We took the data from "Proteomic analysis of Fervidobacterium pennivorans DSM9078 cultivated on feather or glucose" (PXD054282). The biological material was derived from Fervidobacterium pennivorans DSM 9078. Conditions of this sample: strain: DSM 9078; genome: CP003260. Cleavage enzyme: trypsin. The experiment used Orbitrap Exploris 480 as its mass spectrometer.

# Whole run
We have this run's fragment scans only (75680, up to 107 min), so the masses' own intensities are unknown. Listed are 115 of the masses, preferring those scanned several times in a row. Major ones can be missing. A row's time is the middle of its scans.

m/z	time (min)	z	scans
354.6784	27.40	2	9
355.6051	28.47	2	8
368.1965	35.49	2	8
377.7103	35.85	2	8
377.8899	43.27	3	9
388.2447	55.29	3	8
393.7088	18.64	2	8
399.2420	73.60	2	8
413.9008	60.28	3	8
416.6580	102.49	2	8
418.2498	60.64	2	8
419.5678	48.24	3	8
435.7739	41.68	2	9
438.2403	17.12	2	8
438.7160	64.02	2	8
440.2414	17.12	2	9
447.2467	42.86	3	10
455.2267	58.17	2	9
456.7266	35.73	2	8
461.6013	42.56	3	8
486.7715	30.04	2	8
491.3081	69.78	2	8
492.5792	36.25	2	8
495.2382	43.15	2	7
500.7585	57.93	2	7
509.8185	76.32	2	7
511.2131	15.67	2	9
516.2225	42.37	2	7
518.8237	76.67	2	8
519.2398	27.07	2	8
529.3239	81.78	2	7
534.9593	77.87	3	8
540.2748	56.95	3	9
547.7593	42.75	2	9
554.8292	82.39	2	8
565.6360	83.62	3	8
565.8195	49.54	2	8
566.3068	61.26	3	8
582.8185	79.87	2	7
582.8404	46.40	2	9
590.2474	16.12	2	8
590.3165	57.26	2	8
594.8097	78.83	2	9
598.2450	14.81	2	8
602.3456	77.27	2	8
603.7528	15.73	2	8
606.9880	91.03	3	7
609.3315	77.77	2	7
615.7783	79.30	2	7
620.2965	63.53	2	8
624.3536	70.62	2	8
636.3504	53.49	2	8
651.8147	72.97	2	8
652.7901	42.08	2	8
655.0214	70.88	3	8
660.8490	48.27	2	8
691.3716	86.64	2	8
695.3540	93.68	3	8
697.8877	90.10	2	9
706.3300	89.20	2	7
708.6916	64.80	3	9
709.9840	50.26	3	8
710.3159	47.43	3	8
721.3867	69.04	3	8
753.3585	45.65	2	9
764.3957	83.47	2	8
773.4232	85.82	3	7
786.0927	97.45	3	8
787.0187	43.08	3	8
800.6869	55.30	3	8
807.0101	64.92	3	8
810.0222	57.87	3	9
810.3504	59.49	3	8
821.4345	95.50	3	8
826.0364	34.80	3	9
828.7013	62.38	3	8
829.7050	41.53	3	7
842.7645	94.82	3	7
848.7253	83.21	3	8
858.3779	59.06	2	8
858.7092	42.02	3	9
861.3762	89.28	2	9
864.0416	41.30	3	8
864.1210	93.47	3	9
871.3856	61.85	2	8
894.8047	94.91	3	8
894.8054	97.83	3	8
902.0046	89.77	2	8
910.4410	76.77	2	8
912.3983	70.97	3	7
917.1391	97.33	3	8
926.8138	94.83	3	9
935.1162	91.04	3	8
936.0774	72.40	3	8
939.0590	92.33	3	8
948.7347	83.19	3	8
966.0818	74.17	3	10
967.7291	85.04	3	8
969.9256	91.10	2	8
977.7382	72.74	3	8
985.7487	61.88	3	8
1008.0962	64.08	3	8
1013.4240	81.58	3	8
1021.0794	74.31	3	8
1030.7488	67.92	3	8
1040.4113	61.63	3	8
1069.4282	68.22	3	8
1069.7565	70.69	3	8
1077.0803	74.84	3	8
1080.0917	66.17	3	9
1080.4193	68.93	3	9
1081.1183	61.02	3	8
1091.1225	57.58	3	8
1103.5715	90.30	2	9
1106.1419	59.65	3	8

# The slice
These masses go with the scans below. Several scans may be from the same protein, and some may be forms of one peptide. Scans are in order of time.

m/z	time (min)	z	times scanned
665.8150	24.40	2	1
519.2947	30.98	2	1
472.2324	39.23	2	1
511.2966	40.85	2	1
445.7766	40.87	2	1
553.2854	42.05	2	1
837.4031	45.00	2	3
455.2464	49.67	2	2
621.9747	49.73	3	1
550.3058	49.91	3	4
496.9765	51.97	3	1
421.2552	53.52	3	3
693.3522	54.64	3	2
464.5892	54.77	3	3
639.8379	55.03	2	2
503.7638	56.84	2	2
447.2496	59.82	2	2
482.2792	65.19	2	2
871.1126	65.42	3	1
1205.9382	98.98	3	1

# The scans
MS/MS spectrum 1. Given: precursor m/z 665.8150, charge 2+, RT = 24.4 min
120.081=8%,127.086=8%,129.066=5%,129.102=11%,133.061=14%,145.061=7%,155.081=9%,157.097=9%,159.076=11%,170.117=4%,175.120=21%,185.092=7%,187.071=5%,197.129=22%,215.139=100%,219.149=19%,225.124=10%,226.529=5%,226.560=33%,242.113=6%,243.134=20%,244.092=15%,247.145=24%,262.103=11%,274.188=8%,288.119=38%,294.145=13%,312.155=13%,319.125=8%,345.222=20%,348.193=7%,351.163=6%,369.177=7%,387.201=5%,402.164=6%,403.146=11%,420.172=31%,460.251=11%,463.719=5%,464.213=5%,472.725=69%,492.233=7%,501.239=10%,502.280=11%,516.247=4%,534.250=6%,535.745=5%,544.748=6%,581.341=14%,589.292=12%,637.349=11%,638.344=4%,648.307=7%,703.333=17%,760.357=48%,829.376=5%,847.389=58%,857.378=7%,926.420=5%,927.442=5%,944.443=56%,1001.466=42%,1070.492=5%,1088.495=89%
Fragment annotation: 175.120 y1, 274.188 y2, 345.222 y3, 460.251 y4, 589.292 y5, 703.333 y6, 760.357 y7, 847.389 y8, 944.443 y9, 472.725 y9++, 1001.466 y10, 501.239 y10++, 1088.495 y11, 544.748 y11++, 243.134 b2, 829.376 y8-H2O, 926.420 y9-H2O, 463.719 y9-H2O++, 464.213 y9-NH3++, 492.233 y10-H2O++, 1070.492 y11-H2O, 535.745 y11-H2O++, 225.124 b2-H2O, 312.155 b3-H2O, 369.177 b4-H2O, 215.139 a2, 127.086 int GP-CO, 145.061 int SG, 155.081 int GP, 157.097 int PS-CO, 159.076 int DA-CO, 185.092 int PS, 187.071 int DA, 242.113 int SGP, 244.092 int NE
Proposed sequence: EISGPSGNEDAVR
Assignment confidence: 0.99

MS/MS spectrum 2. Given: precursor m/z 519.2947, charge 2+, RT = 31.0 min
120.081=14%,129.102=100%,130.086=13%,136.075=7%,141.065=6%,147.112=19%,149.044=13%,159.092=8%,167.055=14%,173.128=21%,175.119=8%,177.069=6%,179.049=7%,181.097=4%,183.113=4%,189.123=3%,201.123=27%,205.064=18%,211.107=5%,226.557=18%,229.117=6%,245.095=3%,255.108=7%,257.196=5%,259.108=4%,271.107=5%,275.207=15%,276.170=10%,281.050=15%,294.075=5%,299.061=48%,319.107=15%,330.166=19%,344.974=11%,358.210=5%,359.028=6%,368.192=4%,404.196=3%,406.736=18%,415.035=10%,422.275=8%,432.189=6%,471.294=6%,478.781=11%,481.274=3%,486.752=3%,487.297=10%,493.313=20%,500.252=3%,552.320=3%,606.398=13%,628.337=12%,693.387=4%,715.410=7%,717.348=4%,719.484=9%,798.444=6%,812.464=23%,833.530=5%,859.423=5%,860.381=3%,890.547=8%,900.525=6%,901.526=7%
Fragment annotation: 147.112 y1, 275.207 y2, 422.275 y3, 493.313 y4, 606.398 y5, 719.484 y6, 833.530 y7, 890.547 y8, 205.064 b2, 319.107 b3, 432.189 b4, 129.102 y1-H2O, 130.086 y1-NH3, 257.196 y2-H2O, 141.065 b2-CH4SO, 255.108 b3-CH4SO, 368.192 b4-CH4SO, 481.274 b5-CH4SO, 177.069 a2, 404.196 a4, 487.297 precursor-CH4SO++, 120.081 F immonium
Proposed sequence: M(ox)GNLIAFKK
Assignment confidence: 0.99

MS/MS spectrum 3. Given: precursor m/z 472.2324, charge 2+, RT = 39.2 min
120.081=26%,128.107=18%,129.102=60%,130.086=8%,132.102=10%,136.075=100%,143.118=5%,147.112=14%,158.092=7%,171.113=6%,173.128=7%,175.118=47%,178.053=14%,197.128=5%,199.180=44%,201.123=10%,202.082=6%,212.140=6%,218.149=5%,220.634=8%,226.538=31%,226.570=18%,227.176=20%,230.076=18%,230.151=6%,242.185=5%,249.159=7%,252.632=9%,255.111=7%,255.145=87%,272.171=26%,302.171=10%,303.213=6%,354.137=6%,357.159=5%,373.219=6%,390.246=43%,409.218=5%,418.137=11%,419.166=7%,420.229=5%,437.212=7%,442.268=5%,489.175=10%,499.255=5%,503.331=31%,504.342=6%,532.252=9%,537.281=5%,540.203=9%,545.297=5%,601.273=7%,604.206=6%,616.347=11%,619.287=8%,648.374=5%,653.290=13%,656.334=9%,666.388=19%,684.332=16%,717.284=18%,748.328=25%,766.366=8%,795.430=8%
Fragment annotation: 418.137 y3, 489.175 y4, 604.206 y5, 717.284 y6, 227.176 b2, 354.137 y3-CH4SO, 540.203 y5-CH4SO, 653.290 y6-CH4SO, 199.180 a2
Proposed sequence: ILLDAHM(ox)D
Assignment confidence: 0.60

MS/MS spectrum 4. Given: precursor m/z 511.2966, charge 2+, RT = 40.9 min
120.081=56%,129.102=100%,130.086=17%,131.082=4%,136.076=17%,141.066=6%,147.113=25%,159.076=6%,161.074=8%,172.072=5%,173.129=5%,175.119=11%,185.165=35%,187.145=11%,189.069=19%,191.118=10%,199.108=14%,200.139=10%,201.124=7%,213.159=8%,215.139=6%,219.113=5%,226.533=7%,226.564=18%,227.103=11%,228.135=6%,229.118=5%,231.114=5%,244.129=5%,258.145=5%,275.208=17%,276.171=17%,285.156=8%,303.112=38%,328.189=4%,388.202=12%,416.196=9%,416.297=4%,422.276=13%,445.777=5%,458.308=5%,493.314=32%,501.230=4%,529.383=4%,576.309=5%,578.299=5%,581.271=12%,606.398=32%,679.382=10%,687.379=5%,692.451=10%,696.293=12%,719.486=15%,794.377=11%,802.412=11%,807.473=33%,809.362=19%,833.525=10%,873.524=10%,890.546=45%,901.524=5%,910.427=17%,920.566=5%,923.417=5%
Relative to scan 2, this peptide measures about 16.00 Da lighter. The peaks in common include scan 2's y1, y2, y3, y4, y5, y6, y7 and y8. Shifted by that mass: that scan's b2 to 189.069, b3 to 303.112, b4 to 416.196.
Fragment annotation: 147.113 y1, 275.208 y2, 422.276 y3, 493.314 y4, 606.398 y5, 719.486 y6, 833.525 y7, 890.546 y8, 445.777 y8++, 189.069 b2, 303.112 b3, 416.196 b4, 129.102 y1-H2O, 130.086 y1-NH3, 873.524 y8-NH3, 161.074 a2, 388.202 a4, 285.156 int GNL, 120.081 F immonium
Proposed sequence: MGNLIAFKK
Assignment confidence: 0.99
Further peaks fit a co-eluting peptide: VIDYILRK [z=2] - 213.159 b2, 328.189 b3, 416.297 y3, 529.383 y4, 807.473 y6

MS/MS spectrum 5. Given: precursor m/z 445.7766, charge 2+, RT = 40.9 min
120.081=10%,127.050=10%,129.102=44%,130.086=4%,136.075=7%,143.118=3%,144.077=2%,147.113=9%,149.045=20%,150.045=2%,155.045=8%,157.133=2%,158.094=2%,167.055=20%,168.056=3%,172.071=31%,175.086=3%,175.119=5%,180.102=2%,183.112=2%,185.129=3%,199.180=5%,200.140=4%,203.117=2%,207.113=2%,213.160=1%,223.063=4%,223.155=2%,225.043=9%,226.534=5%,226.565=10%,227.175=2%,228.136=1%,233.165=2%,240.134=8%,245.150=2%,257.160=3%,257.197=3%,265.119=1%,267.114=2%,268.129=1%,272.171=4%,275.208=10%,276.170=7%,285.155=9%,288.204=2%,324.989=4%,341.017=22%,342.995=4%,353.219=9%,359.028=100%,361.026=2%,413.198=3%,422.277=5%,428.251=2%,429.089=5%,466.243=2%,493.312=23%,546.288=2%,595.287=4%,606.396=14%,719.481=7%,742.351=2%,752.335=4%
Against scan 4, the neutral mass is about 131.04 Da lighter. Recurring here: scan 4's y1, y2, y3, y4, y5 and y6. Shifted by that mass: scan 4's b3 to 172.071 (b2 here), b4 to 285.155 (b3 here).
Fragment annotation: 147.113 y1, 275.208 y2, 422.277 y3, 493.312 y4, 606.396 y5, 719.481 y6, 172.071 b2, 285.155 b3, 129.102 y1-H2O, 130.086 y1-NH3, 257.197 y2-H2O, 155.045 b2-NH3, 268.129 b3-NH3, 144.077 a2, 257.160 a3, 120.081 F immonium
Proposed sequence: GNLIAFKK
Assignment confidence: 0.99

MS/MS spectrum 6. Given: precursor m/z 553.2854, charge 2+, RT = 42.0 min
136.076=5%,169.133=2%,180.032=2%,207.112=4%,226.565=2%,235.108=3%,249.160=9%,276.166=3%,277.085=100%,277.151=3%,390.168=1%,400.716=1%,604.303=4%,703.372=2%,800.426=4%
Fragment annotation: 276.166 y2, 604.303 y6, 703.372 y7, 800.426 y8, 400.716 y8++, 235.108 b2, 207.112 a2
Proposed sequence: SFAPVGGVDTR
Assignment confidence: 0.90

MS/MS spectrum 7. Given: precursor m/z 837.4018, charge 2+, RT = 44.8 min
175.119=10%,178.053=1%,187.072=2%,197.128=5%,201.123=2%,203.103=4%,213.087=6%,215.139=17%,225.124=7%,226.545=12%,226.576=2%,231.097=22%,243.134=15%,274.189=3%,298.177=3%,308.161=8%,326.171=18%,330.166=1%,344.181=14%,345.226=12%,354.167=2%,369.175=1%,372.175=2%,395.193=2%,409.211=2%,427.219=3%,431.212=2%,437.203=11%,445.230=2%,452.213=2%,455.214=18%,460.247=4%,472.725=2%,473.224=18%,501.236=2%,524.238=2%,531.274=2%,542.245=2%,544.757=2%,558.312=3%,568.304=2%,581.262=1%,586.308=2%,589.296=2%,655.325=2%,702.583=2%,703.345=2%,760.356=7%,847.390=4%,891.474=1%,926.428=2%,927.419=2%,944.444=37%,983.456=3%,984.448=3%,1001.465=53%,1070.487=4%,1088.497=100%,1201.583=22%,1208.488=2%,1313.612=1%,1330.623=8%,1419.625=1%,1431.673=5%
Against scan 1, the neutral mass is about 343.17 Da heavier. Recurring here: that scan's y7, y8, y9, y9++, y10, y10++, y11 and y11++.
Fragment annotation: 175.119 y1, 274.189 y2, 345.226 y3, 460.247 y4, 589.296 y5, 760.356 y7, 847.390 y8, 944.444 y9, 472.725 y9++, 1001.465 y10, 501.236 y10++, 1088.497 y11, 544.757 y11++, 1201.583 y12, 1330.623 y13, 1431.673 y14, 243.134 b2, 344.181 b3, 473.224 b4, 586.308 b5, 926.428 y9-H2O, 927.419 y9-NH3, 983.456 y10-H2O, 984.448 y10-NH3, 1070.487 y11-H2O, 225.124 b2-H2O, 326.171 b3-H2O, 455.214 b4-H2O, 568.304 b5-H2O, 655.325 b6-H2O, 215.139 a2, 445.230 a4, 558.312 a5, 187.072 int DA, 201.123 int IS, 203.103 int TE-CO, 213.087 int TE-H2O, 231.097 int TE, 330.166 int EIS, 431.212 int TEIS
Proposed sequence: ELTEISGPSGNEDAVR
Assignment confidence: 0.99

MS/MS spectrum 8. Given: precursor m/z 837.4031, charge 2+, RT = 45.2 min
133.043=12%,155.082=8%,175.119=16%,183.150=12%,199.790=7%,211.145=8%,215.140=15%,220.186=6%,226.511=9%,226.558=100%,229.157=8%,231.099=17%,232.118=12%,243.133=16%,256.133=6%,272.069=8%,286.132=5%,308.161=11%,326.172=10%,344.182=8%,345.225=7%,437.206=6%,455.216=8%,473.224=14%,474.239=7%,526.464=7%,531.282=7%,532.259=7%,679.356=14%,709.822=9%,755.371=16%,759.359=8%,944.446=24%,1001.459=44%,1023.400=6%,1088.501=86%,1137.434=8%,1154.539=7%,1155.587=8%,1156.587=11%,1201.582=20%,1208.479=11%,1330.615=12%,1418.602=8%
Same precursor as scan 7 and at about the same time. The peaks in common include scan 7's b4, y1, y3, y9, y10, y11, y12 and y13.
Fragment annotation: 175.119 y1, 345.225 y3, 944.446 y9, 1001.459 y10, 1088.501 y11, 1201.582 y12, 1330.615 y13, 243.133 b2, 344.182 b3, 473.224 b4, 326.172 b3-H2O, 455.216 b4-H2O, 215.140 a2, 155.082 int GP, 231.099 int TE
Proposed sequence: ELTEISGPSGNEDAVR
Assignment confidence: 0.99

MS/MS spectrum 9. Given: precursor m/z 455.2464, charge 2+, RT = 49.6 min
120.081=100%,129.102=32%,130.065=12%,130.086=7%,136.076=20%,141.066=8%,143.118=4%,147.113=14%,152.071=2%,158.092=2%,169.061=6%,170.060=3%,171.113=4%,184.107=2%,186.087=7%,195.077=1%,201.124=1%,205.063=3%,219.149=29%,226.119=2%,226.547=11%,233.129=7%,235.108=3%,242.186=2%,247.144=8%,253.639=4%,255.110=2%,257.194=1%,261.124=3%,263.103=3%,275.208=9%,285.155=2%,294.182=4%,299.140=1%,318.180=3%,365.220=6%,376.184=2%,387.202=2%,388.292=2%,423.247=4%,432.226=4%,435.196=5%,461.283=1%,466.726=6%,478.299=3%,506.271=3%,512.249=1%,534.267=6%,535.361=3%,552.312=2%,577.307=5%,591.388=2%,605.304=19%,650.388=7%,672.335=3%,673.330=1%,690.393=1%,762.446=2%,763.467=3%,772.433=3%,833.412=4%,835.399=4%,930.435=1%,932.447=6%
Against scan 2, this peptide measures about 128.10 Da lighter. The peaks in common include scan 2's b2 and y1. Shifted by that mass: scan 2's y3 to 294.182 (y2 here), y4 to 365.220 (y3 here), y5 to 478.299 (y4 here), y6 to 591.388 (y5 here), y8 to 762.446 (y7 here).
Fragment annotation: 147.113 y1, 294.182 y2, 365.220 y3, 478.299 y4, 591.388 y5, 762.446 y7, 205.063 b2, 129.102 y1-H2O, 130.086 y1-NH3, 461.283 y4-NH3, 141.066 b2-CH4SO, 255.110 b3-CH4SO, 552.312 b6-CH4SO, 423.247 precursor-CH4SO++, 285.155 int GNL, 120.081 F immonium
Proposed sequence: M(ox)GNLIAFK
Assignment confidence: 0.99

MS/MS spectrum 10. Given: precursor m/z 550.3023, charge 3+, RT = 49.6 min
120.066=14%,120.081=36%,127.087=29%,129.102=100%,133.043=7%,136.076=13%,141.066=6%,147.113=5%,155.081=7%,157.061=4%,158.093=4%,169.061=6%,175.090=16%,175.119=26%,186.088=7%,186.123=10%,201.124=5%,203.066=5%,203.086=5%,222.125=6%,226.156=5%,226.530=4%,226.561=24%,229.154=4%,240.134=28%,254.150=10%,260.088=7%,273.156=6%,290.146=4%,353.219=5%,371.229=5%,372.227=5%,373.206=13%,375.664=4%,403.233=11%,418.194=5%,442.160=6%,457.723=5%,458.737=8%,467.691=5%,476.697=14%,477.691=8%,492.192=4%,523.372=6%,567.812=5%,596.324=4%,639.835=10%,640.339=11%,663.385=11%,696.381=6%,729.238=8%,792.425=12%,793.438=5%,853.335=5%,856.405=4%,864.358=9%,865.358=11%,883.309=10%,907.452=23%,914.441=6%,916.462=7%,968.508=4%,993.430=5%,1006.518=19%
Fragment annotation: 175.119 y1, 290.146 y2, 403.233 y3, 663.385 y5, 792.425 y6, 907.452 y7, 1006.518 y8, 567.812 y9++, 596.324 y10++, 639.835 y11++, 696.381 y12++, 371.229 b3, 158.093 y1-NH3, 240.134 b2-H2O, 353.219 b3-H2O, 968.508 b9-H2O, 273.156 int SGK, 372.227 int SGKV, 120.081 F immonium, 640.339 y11++ isotope
Proposed sequence: EKISGKVDEIFIDR
Assignment confidence: 0.99

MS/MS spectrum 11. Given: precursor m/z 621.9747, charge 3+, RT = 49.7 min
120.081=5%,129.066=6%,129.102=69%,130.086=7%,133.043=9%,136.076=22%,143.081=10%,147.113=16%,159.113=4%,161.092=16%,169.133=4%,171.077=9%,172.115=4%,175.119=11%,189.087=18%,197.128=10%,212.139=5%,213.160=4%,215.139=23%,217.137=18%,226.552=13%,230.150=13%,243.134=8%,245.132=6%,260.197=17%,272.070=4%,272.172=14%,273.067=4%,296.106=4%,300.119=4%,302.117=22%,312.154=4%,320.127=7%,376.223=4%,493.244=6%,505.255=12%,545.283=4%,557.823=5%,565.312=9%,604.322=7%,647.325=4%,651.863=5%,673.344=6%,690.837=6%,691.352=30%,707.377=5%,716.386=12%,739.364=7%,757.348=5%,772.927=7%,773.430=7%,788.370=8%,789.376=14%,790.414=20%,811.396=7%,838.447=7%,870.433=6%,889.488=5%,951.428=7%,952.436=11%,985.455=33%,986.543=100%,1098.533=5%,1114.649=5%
Against scan 1, this peptide measures about 533.29 Da heavier. Shared peaks include scan 1's b2. Shifted by that mass, divided by the ion's charge: that scan's y9++ to 739.364 (y13++ here), y11++ to 811.396 (y15++ here).
Fragment annotation: 147.113 y1, 260.197 y2, 647.325 y11++, 690.837 y12++, 739.364 y13++, 811.396 y15++, 243.134 b2, 129.102 y1-H2O, 130.086 y1-NH3, 312.154 b3-H2O, 215.139 a2, 136.076 Y immonium
Proposed sequence: EISGPSGNEDAVREYIK
Assignment confidence: 0.90

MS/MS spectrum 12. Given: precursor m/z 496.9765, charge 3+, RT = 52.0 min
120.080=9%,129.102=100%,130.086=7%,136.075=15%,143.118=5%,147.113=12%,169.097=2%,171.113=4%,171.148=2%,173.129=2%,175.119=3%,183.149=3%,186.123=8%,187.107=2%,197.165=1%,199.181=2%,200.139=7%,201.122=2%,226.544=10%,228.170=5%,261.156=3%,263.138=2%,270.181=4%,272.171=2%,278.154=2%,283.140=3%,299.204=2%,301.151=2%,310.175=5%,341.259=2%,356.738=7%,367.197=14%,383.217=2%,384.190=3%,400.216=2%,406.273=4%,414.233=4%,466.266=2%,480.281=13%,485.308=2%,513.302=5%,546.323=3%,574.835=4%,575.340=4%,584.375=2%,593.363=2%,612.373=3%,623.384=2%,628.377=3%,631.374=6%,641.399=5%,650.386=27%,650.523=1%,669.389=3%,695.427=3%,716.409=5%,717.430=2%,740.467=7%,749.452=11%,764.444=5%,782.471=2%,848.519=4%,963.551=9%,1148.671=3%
Fragment annotation: 147.113 y1, 310.175 y2, 367.197 y3, 480.281 y4, 593.363 y5, 650.386 y6, 749.452 y7, 848.519 y8, 963.551 y9, 546.323 y10++, 1148.671 y11, 574.835 y11++, 631.374 y12++, 695.427 y13++, 228.170 b2, 341.259 b3, 641.399 b6, 740.467 b7, 129.102 y1-H2O, 130.086 y1-NH3, 623.384 b6-H2O, 270.181 int VGI, 299.204 int KIG, 301.151 int GKD, 400.216 int GKDV, 414.233 int IGKD, 136.075 Y immonium, 575.340 y11++ isotope
Proposed sequence: VKIGKDVVGIIGYK
Assignment confidence: 0.99

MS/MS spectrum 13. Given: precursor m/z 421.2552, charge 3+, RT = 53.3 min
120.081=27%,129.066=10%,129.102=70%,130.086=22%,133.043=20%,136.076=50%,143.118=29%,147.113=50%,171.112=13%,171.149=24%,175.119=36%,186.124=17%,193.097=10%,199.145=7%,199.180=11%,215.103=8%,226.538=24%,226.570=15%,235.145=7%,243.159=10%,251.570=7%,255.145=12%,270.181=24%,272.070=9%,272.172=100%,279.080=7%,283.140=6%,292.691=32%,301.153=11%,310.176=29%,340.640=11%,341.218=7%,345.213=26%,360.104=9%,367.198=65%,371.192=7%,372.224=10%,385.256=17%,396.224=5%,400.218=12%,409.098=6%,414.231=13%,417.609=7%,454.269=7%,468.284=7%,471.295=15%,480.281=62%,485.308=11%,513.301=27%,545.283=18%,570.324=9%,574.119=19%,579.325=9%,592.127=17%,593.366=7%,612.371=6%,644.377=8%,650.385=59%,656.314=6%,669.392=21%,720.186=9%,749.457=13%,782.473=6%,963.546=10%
Compared with scan 12, this peptide measures about 227.16 Da lighter. The peaks in common include scan 12's y1, y2, y3, y4, y5, y6, y7 and y9. Shifted by that mass: that scan's b6 to 414.231 (b4 here), b7 to 513.301 (b5 here).
Fragment annotation: 147.113 y1, 310.176 y2, 367.198 y3, 480.281 y4, 593.366 y5, 650.385 y6, 749.457 y7, 963.546 y9, 171.112 b2, 414.231 b4, 513.301 b5, 612.371 b6, 669.392 b7, 782.473 b8, 129.102 y1-H2O, 130.086 y1-NH3, 396.224 b4-H2O, 468.284 b10-NH3++, 143.118 a2, 485.308 a5, 270.181 int VGI, 341.218 int GIIG, 371.192 int DVVG, 400.218 int GKDV, 136.076 Y immonium
Proposed sequence: IGKDVVGIIGYK
Assignment confidence: 0.99

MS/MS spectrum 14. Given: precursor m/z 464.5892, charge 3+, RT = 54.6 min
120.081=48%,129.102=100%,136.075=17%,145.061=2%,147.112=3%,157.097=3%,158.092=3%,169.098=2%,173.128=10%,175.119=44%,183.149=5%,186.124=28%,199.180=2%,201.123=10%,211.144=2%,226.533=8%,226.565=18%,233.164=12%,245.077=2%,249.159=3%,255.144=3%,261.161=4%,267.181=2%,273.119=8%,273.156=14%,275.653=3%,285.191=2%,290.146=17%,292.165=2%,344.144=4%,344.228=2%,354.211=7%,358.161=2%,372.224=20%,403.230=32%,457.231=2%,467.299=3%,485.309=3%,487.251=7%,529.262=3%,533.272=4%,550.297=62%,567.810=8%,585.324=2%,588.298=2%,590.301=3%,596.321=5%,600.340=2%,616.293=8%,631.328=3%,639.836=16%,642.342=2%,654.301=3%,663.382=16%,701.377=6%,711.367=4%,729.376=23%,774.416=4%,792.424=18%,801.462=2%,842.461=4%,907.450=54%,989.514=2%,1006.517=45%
Relative to scan 10, this peptide measures about 257.14 Da lighter. Shared peaks include that scan's y3, y5, y6, y7, y8, y9++, y10++ and y11++.
Fragment annotation: 175.119 y1, 290.146 y2, 403.230 y3, 550.297 y4, 275.653 y4++, 663.382 y5, 792.424 y6, 907.450 y7, 1006.517 y8, 567.810 y9++, 596.321 y10++, 639.836 y11++, 201.123 b2, 485.309 b5, 600.340 b6, 729.376 b7, 842.461 b8, 158.092 y1-NH3, 273.119 y2-NH3, 533.272 y4-NH3, 774.416 y6-H2O, 631.328 y11-NH3++, 467.299 b5-H2O, 711.367 b7-H2O, 173.128 a2, 701.377 a7, 145.061 int SG, 186.124 int GK, 233.164 int IF-CO, 245.077 int DE, 255.144 int SGK-H2O, 261.161 int IF, 273.156 int SGK, 285.191 int GKV, 344.144 int VDE, 358.161 int DEI, 372.224 int SGKV, 457.231 int VDEI, 120.081 F immonium
Proposed sequence: ISGKVDEIFIDR
Assignment confidence: 0.99

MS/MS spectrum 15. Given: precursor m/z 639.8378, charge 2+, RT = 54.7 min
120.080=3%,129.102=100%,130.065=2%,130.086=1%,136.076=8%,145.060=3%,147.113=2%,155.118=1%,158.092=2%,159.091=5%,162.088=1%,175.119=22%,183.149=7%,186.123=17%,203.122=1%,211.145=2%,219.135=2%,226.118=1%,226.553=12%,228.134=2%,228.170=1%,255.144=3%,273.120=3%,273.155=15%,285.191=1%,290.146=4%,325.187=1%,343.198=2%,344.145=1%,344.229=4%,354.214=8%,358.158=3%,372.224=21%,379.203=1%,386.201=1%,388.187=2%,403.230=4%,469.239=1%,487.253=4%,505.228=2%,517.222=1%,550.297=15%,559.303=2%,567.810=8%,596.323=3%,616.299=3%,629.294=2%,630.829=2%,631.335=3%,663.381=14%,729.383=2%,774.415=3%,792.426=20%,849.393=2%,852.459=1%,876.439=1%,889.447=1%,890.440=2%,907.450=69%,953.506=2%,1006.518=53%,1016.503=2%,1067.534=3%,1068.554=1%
Compared with scan 14, the neutral mass is about 113.08 Da lighter. Recurring here: scan 14's y3, y4, y5, y6, y7, y8, y9++ and y10++. Moved by the same mass: that scan's b5 to 372.224 (b4 here), b6 to 487.253 (b5 here), b7 to 616.299 (b6 here), b8 to 729.383 (b7 here).
Fragment annotation: 175.119 y1, 290.146 y2, 403.230 y3, 550.297 y4, 663.381 y5, 792.426 y6, 907.450 y7, 1006.518 y8, 567.810 y9++, 596.323 y10++, 145.060 b2, 273.155 b3, 372.224 b4, 487.253 b5, 616.299 b6, 729.383 b7, 876.439 b8, 158.092 y1-NH3, 273.120 y2-NH3, 386.201 y3-NH3, 774.415 y6-H2O, 889.447 y7-H2O, 559.303 y9-NH3++, 255.144 b3-H2O, 354.214 b4-H2O, 469.239 b5-H2O, 344.229 a4, 630.829 precursor-H2O++, 186.123 int GK, 228.170 int KV, 285.191 int GKV, 343.198 int KVD, 344.145 int VDE, 358.158 int DEI, 505.228 int DEIF, 120.080 F immonium, 631.335 precursor-H2O++ isotope
Proposed sequence: SGKVDEIFIDR
Assignment confidence: 0.99

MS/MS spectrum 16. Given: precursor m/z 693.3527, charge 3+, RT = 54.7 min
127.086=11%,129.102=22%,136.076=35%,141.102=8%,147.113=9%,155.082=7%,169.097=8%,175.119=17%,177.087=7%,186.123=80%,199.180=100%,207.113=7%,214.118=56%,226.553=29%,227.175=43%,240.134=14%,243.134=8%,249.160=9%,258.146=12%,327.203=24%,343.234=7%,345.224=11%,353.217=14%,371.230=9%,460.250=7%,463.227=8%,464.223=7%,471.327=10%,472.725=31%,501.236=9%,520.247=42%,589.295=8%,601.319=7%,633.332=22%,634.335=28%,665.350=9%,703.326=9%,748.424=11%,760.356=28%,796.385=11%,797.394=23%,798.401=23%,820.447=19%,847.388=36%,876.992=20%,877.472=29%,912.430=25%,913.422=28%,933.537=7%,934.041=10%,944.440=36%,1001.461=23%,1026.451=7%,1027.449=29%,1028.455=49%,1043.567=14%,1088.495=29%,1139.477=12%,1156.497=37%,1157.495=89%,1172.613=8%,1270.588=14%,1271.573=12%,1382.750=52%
Against scan 8, this peptide measures about 404.24 Da heavier. The peaks in common include scan 8's y1, y3, y9, y10 and y11. Moved by the same mass: scan 8's b3 to 748.424 (b6 here), b4 to 877.472 (b7 here).
Fragment annotation: 175.119 y1, 345.224 y3, 460.250 y4, 589.295 y5, 760.356 y7, 847.388 y8, 944.440 y9, 472.725 y9++, 1001.461 y10, 501.236 y10++, 1088.495 y11, 748.424 b6, 877.472 b7, 249.160 a2, 240.134 int ISG-H2O, 258.146 int ISG, 353.217 int LKE-H2O, 371.230 int LKE, 136.076 Y immonium
Proposed sequence: YLKELTEISGPSGNEDAVR
Assignment confidence: 0.99

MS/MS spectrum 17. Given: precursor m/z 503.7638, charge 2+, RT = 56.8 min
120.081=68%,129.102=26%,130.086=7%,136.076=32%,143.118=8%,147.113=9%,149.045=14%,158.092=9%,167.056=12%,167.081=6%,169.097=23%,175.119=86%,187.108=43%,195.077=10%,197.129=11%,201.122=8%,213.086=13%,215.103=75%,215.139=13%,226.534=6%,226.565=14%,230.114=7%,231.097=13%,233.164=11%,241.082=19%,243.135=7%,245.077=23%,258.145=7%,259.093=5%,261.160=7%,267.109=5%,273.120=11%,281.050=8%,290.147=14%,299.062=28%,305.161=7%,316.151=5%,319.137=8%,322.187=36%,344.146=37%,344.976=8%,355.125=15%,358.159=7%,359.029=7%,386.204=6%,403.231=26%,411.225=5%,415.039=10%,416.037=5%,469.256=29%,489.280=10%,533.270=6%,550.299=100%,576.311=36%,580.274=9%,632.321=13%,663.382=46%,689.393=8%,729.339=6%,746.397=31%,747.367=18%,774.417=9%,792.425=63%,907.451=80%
Relative to scan 15, the neutral mass is about 272.15 Da lighter. Recurring here: that scan's y1, y2, y3, y4, y5, y6 and y7. Shifted by that mass: that scan's b5 to 215.103 (b2 here), b6 to 344.146 (b3 here).
Fragment annotation: 175.119 y1, 290.147 y2, 403.231 y3, 550.299 y4, 663.382 y5, 792.425 y6, 907.451 y7, 215.103 b2, 344.146 b3, 158.092 y1-NH3, 273.120 y2-NH3, 386.204 y3-NH3, 533.270 y4-NH3, 774.417 y6-H2O, 187.108 a2, 316.151 a3, 215.139 int EI-CO, 233.164 int IF-CO, 243.135 int EI, 245.077 int DE, 261.160 int IF, 358.159 int DEI, 120.081 F immonium
Proposed sequence: VDEIFIDR
Assignment confidence: 0.99

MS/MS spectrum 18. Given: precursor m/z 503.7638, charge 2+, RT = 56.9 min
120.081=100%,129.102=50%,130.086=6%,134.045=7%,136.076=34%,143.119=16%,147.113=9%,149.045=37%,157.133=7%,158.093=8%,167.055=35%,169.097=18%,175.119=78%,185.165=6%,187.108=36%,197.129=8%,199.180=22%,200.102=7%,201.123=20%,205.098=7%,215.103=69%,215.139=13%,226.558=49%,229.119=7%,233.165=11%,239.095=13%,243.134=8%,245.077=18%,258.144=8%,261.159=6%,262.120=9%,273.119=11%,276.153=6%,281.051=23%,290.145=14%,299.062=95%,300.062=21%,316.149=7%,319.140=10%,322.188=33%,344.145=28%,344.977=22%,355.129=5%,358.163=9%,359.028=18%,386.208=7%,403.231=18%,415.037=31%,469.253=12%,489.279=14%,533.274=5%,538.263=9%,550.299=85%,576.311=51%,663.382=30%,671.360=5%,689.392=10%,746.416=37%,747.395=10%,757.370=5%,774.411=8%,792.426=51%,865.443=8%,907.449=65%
Same precursor as scan 17 and at about the same time. Shared peaks include scan 17's b3, y1, y2, y3, y4, y5, y6 and y7.
Fragment annotation: 175.119 y1, 290.145 y2, 403.231 y3, 550.299 y4, 663.382 y5, 792.426 y6, 907.449 y7, 215.103 b2, 344.145 b3, 158.093 y1-NH3, 273.119 y2-NH3, 533.274 y4-NH3, 774.411 y6-H2O, 187.108 a2, 316.149 a3, 201.123 int ID-CO, 215.139 int EI-CO, 229.119 int ID, 233.165 int IF-CO, 243.134 int EI, 245.077 int DE, 261.159 int IF, 358.163 int DEI, 120.081 F immonium
Proposed sequence: VDEIFIDR
Assignment confidence: 0.99

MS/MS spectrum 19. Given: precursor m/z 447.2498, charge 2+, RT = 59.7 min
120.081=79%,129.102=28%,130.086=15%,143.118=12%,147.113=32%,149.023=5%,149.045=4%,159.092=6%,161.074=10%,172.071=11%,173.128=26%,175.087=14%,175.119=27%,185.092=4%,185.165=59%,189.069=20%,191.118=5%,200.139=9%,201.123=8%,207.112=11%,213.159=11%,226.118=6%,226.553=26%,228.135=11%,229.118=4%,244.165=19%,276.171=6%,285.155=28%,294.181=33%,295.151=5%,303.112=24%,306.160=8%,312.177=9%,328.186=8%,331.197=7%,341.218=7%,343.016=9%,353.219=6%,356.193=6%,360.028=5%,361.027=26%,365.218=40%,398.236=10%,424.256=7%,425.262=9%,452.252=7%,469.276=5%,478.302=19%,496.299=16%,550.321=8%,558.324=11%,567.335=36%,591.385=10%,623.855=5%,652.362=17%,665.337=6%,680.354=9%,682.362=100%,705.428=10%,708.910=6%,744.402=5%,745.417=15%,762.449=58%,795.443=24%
Relative to scan 9, the neutral mass is about 15.99 Da lighter. The peaks in common include that scan's y1, y2, y3, y4, y5 and y7. Moved by the same mass: that scan's b2 to 189.069.
Fragment annotation: 147.113 y1, 294.181 y2, 365.218 y3, 478.302 y4, 591.385 y5, 705.428 y6, 353.219 y6++, 762.449 y7, 189.069 b2, 303.112 b3, 129.102 y1-H2O, 130.086 y1-NH3, 276.171 y2-H2O, 745.417 y7-NH3, 161.074 a2, 285.155 int GNL, 341.218 int NLI, 120.081 F immonium
Proposed sequence: MGNLIAFK
Assignment confidence: 0.99

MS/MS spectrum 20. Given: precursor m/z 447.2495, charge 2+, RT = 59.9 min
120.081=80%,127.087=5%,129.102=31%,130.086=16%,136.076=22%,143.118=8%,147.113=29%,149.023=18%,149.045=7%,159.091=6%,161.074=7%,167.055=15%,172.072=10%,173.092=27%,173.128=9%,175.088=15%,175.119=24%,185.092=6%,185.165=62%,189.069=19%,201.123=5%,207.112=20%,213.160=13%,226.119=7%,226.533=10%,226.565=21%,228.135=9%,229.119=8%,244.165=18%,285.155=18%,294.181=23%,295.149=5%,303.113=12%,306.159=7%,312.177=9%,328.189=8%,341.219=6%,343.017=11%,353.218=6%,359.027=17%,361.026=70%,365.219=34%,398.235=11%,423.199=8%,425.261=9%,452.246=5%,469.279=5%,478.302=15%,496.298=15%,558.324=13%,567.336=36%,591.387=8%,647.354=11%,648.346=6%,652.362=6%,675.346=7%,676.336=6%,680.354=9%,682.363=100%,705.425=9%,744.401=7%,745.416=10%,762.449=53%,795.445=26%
The same precursor as scan 19 and at about the same time. Recurring here: scan 19's y1, y2, y3, y4, y5, y6, y6++ and y7.
Fragment annotation: 147.113 y1, 294.181 y2, 365.219 y3, 478.302 y4, 591.387 y5, 705.425 y6, 353.218 y6++, 762.449 y7, 189.069 b2, 303.113 b3, 129.102 y1-H2O, 130.086 y1-NH3, 161.074 a2, 285.155 int GNL, 341.219 int NLI, 120.081 F immonium
Proposed sequence: MGNLIAFK
Assignment confidence: 0.99

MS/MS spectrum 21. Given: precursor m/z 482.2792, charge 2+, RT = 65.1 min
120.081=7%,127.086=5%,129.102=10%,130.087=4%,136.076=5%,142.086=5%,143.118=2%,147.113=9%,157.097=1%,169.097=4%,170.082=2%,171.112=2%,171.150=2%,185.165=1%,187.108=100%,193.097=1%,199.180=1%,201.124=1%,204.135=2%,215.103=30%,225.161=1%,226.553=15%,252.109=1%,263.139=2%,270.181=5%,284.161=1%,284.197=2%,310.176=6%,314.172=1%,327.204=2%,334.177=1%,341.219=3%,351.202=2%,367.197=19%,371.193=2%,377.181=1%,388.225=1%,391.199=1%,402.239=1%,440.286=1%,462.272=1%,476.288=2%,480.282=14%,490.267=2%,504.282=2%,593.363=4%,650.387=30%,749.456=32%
Against scan 13, the neutral mass is about 298.20 Da lighter. Shared peaks include scan 13's y1, y2, y3, y4, y5, y6 and y7. Moved by the same mass: scan 13's b5 to 215.103 (b2 here), b6 to 314.172 (b3 here), b7 to 371.193 (b4 here).
Fragment annotation: 147.113 y1, 310.176 y2, 367.197 y3, 480.282 y4, 593.363 y5, 650.387 y6, 749.456 y7, 215.103 b2, 314.172 b3, 371.193 b4, 129.102 y1-H2O, 130.087 y1-NH3, 462.272 y4-H2O, 187.108 a2, 143.118 int GI-CO, 157.097 int VG, 171.112 int GI, 270.181 int VGI, 284.197 int GII, 334.177 int IGY, 341.219 int GIIG, 136.076 Y immonium
Proposed sequence: DVVGIIGYK
Assignment confidence: 0.99

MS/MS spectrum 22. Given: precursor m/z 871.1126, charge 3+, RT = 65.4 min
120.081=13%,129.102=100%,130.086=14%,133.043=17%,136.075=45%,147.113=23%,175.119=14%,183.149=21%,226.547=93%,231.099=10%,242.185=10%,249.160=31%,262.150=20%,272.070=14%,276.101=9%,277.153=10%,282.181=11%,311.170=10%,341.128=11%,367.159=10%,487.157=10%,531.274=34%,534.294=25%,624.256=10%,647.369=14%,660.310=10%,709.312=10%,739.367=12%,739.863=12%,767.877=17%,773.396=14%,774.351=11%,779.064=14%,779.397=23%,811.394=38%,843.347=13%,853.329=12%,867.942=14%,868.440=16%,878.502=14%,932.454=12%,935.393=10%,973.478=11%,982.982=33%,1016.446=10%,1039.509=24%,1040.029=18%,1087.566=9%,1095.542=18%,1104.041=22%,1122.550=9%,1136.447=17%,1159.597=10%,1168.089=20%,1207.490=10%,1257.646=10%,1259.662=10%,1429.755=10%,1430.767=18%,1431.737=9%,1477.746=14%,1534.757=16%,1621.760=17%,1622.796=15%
Against scan 16, the neutral mass is about 533.28 Da heavier. Shifted by that mass, divided by the ion's charge: scan 16's y3 to 878.502 (y7 here), y9 to 1477.746 (y13 here), y9++ to 739.367 (y13++ here), y10 to 1534.757 (y14 here), y10++ to 767.877 (y14++ here).
Fragment annotation: 147.113 y1, 878.502 y7, 1477.746 y13, 739.367 y13++, 1534.757 y14, 767.877 y14++, 1621.760 y15, 811.394 y15++, 867.942 y16++, 932.454 y17++, 982.982 y18++, 1039.509 y19++, 1104.041 y20++, 1168.089 y21++, 779.064 y21+++, 277.153 b2, 534.294 b4, 647.369 b5, 129.102 y1-H2O, 130.086 y1-NH3, 242.185 y2-H2O, 1095.542 y20-NH3++, 249.160 a2, 136.075 Y immonium, 739.863 y13++ isotope, 779.397 y21+++ isotope, 868.440 y16++ isotope
Proposed sequence: YLKELTEISGPSGNEDAVREYIK
Assignment confidence: 0.99

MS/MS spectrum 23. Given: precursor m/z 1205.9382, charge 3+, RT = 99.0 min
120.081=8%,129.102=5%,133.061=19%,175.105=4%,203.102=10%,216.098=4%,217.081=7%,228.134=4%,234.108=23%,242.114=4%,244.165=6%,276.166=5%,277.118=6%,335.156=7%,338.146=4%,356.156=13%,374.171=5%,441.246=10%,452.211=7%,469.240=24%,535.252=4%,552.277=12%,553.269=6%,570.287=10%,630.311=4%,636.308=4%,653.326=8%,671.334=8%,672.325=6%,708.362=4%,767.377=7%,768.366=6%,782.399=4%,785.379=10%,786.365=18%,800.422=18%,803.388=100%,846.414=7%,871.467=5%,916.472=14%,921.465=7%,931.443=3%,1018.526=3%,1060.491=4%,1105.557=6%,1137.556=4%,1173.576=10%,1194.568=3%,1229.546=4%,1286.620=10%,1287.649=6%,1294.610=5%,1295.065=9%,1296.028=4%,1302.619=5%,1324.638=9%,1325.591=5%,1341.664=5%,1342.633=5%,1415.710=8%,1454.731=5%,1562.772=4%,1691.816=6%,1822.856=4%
Fragment annotation: 276.166 y2, 800.422 y8, 871.467 y9, 1018.526 y10, 1105.557 y11, 1137.556 b10, 1194.568 b11, 1341.664 b12, 671.334 b12++, 1454.731 b13, 374.171 y3-NH3, 120.081 F immonium
Proposed sequence: ILLDAHMDEVGFIVTNINEDGTLSFAPVGGVDTR
Assignment confidence: 0.90

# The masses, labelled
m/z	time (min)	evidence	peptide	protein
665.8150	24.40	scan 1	EISGPSGNEDAVR	Peptidase family protein (H9UD28)
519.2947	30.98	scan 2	M(ox)GNLIAFKK	Peptidase family protein (H9UD28)
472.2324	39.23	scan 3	ILLDAHM(ox)D (uncertain)	Peptidase family protein (H9UD28), if the peptide is right
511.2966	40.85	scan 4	MGNLIAFKK	Peptidase family protein (H9UD28)
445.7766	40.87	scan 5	GNLIAFKK	Peptidase family protein (H9UD28)
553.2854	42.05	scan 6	SFAPVGGVDTR	Peptidase family protein (H9UD28)
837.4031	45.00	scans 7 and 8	ELTEISGPSGNEDAVR	Peptidase family protein (H9UD28)
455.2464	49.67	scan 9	M(ox)GNLIAFK	Peptidase family protein (H9UD28)
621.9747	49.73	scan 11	EISGPSGNEDAVREYIK	Peptidase family protein (H9UD28)
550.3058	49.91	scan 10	EKISGKVDEIFIDR	Peptidase family protein (H9UD28)
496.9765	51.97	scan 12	VKIGKDVVGIIGYK	Peptidase family protein (H9UD28)
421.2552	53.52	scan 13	IGKDVVGIIGYK	Peptidase family protein (H9UD28)
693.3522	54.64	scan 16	YLKELTEISGPSGNEDAVR	Peptidase family protein (H9UD28)
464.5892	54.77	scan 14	ISGKVDEIFIDR	Peptidase family protein (H9UD28)
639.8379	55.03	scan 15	SGKVDEIFIDR	Peptidase family protein (H9UD28)
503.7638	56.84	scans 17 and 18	VDEIFIDR	Peptidase family protein (H9UD28)
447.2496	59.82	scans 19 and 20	MGNLIAFK	Peptidase family protein (H9UD28)
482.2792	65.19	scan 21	DVVGIIGYK	Peptidase family protein (H9UD28)
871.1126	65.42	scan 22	YLKELTEISGPSGNEDAVREYIK	Peptidase family protein (H9UD28)
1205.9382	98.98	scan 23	ILLDAHMDEVGFIVTNINEDGTLSFAPVGGVDTR	Peptidase family protein (H9UD28)

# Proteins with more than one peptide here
- Scans 1, 2, 4, 5, 6, 7, 8, 9, 10, 11, 12, 13, 14, 15, 16, 17, 18, 19, 20, 21, 22 and 23: 17 peptides of Peptidase family protein (Ferpe_1344, H9UD28). These scans cover residues 4-49, 57-90 and 97-110 of its 335 residues. Scan 3 may belong here too.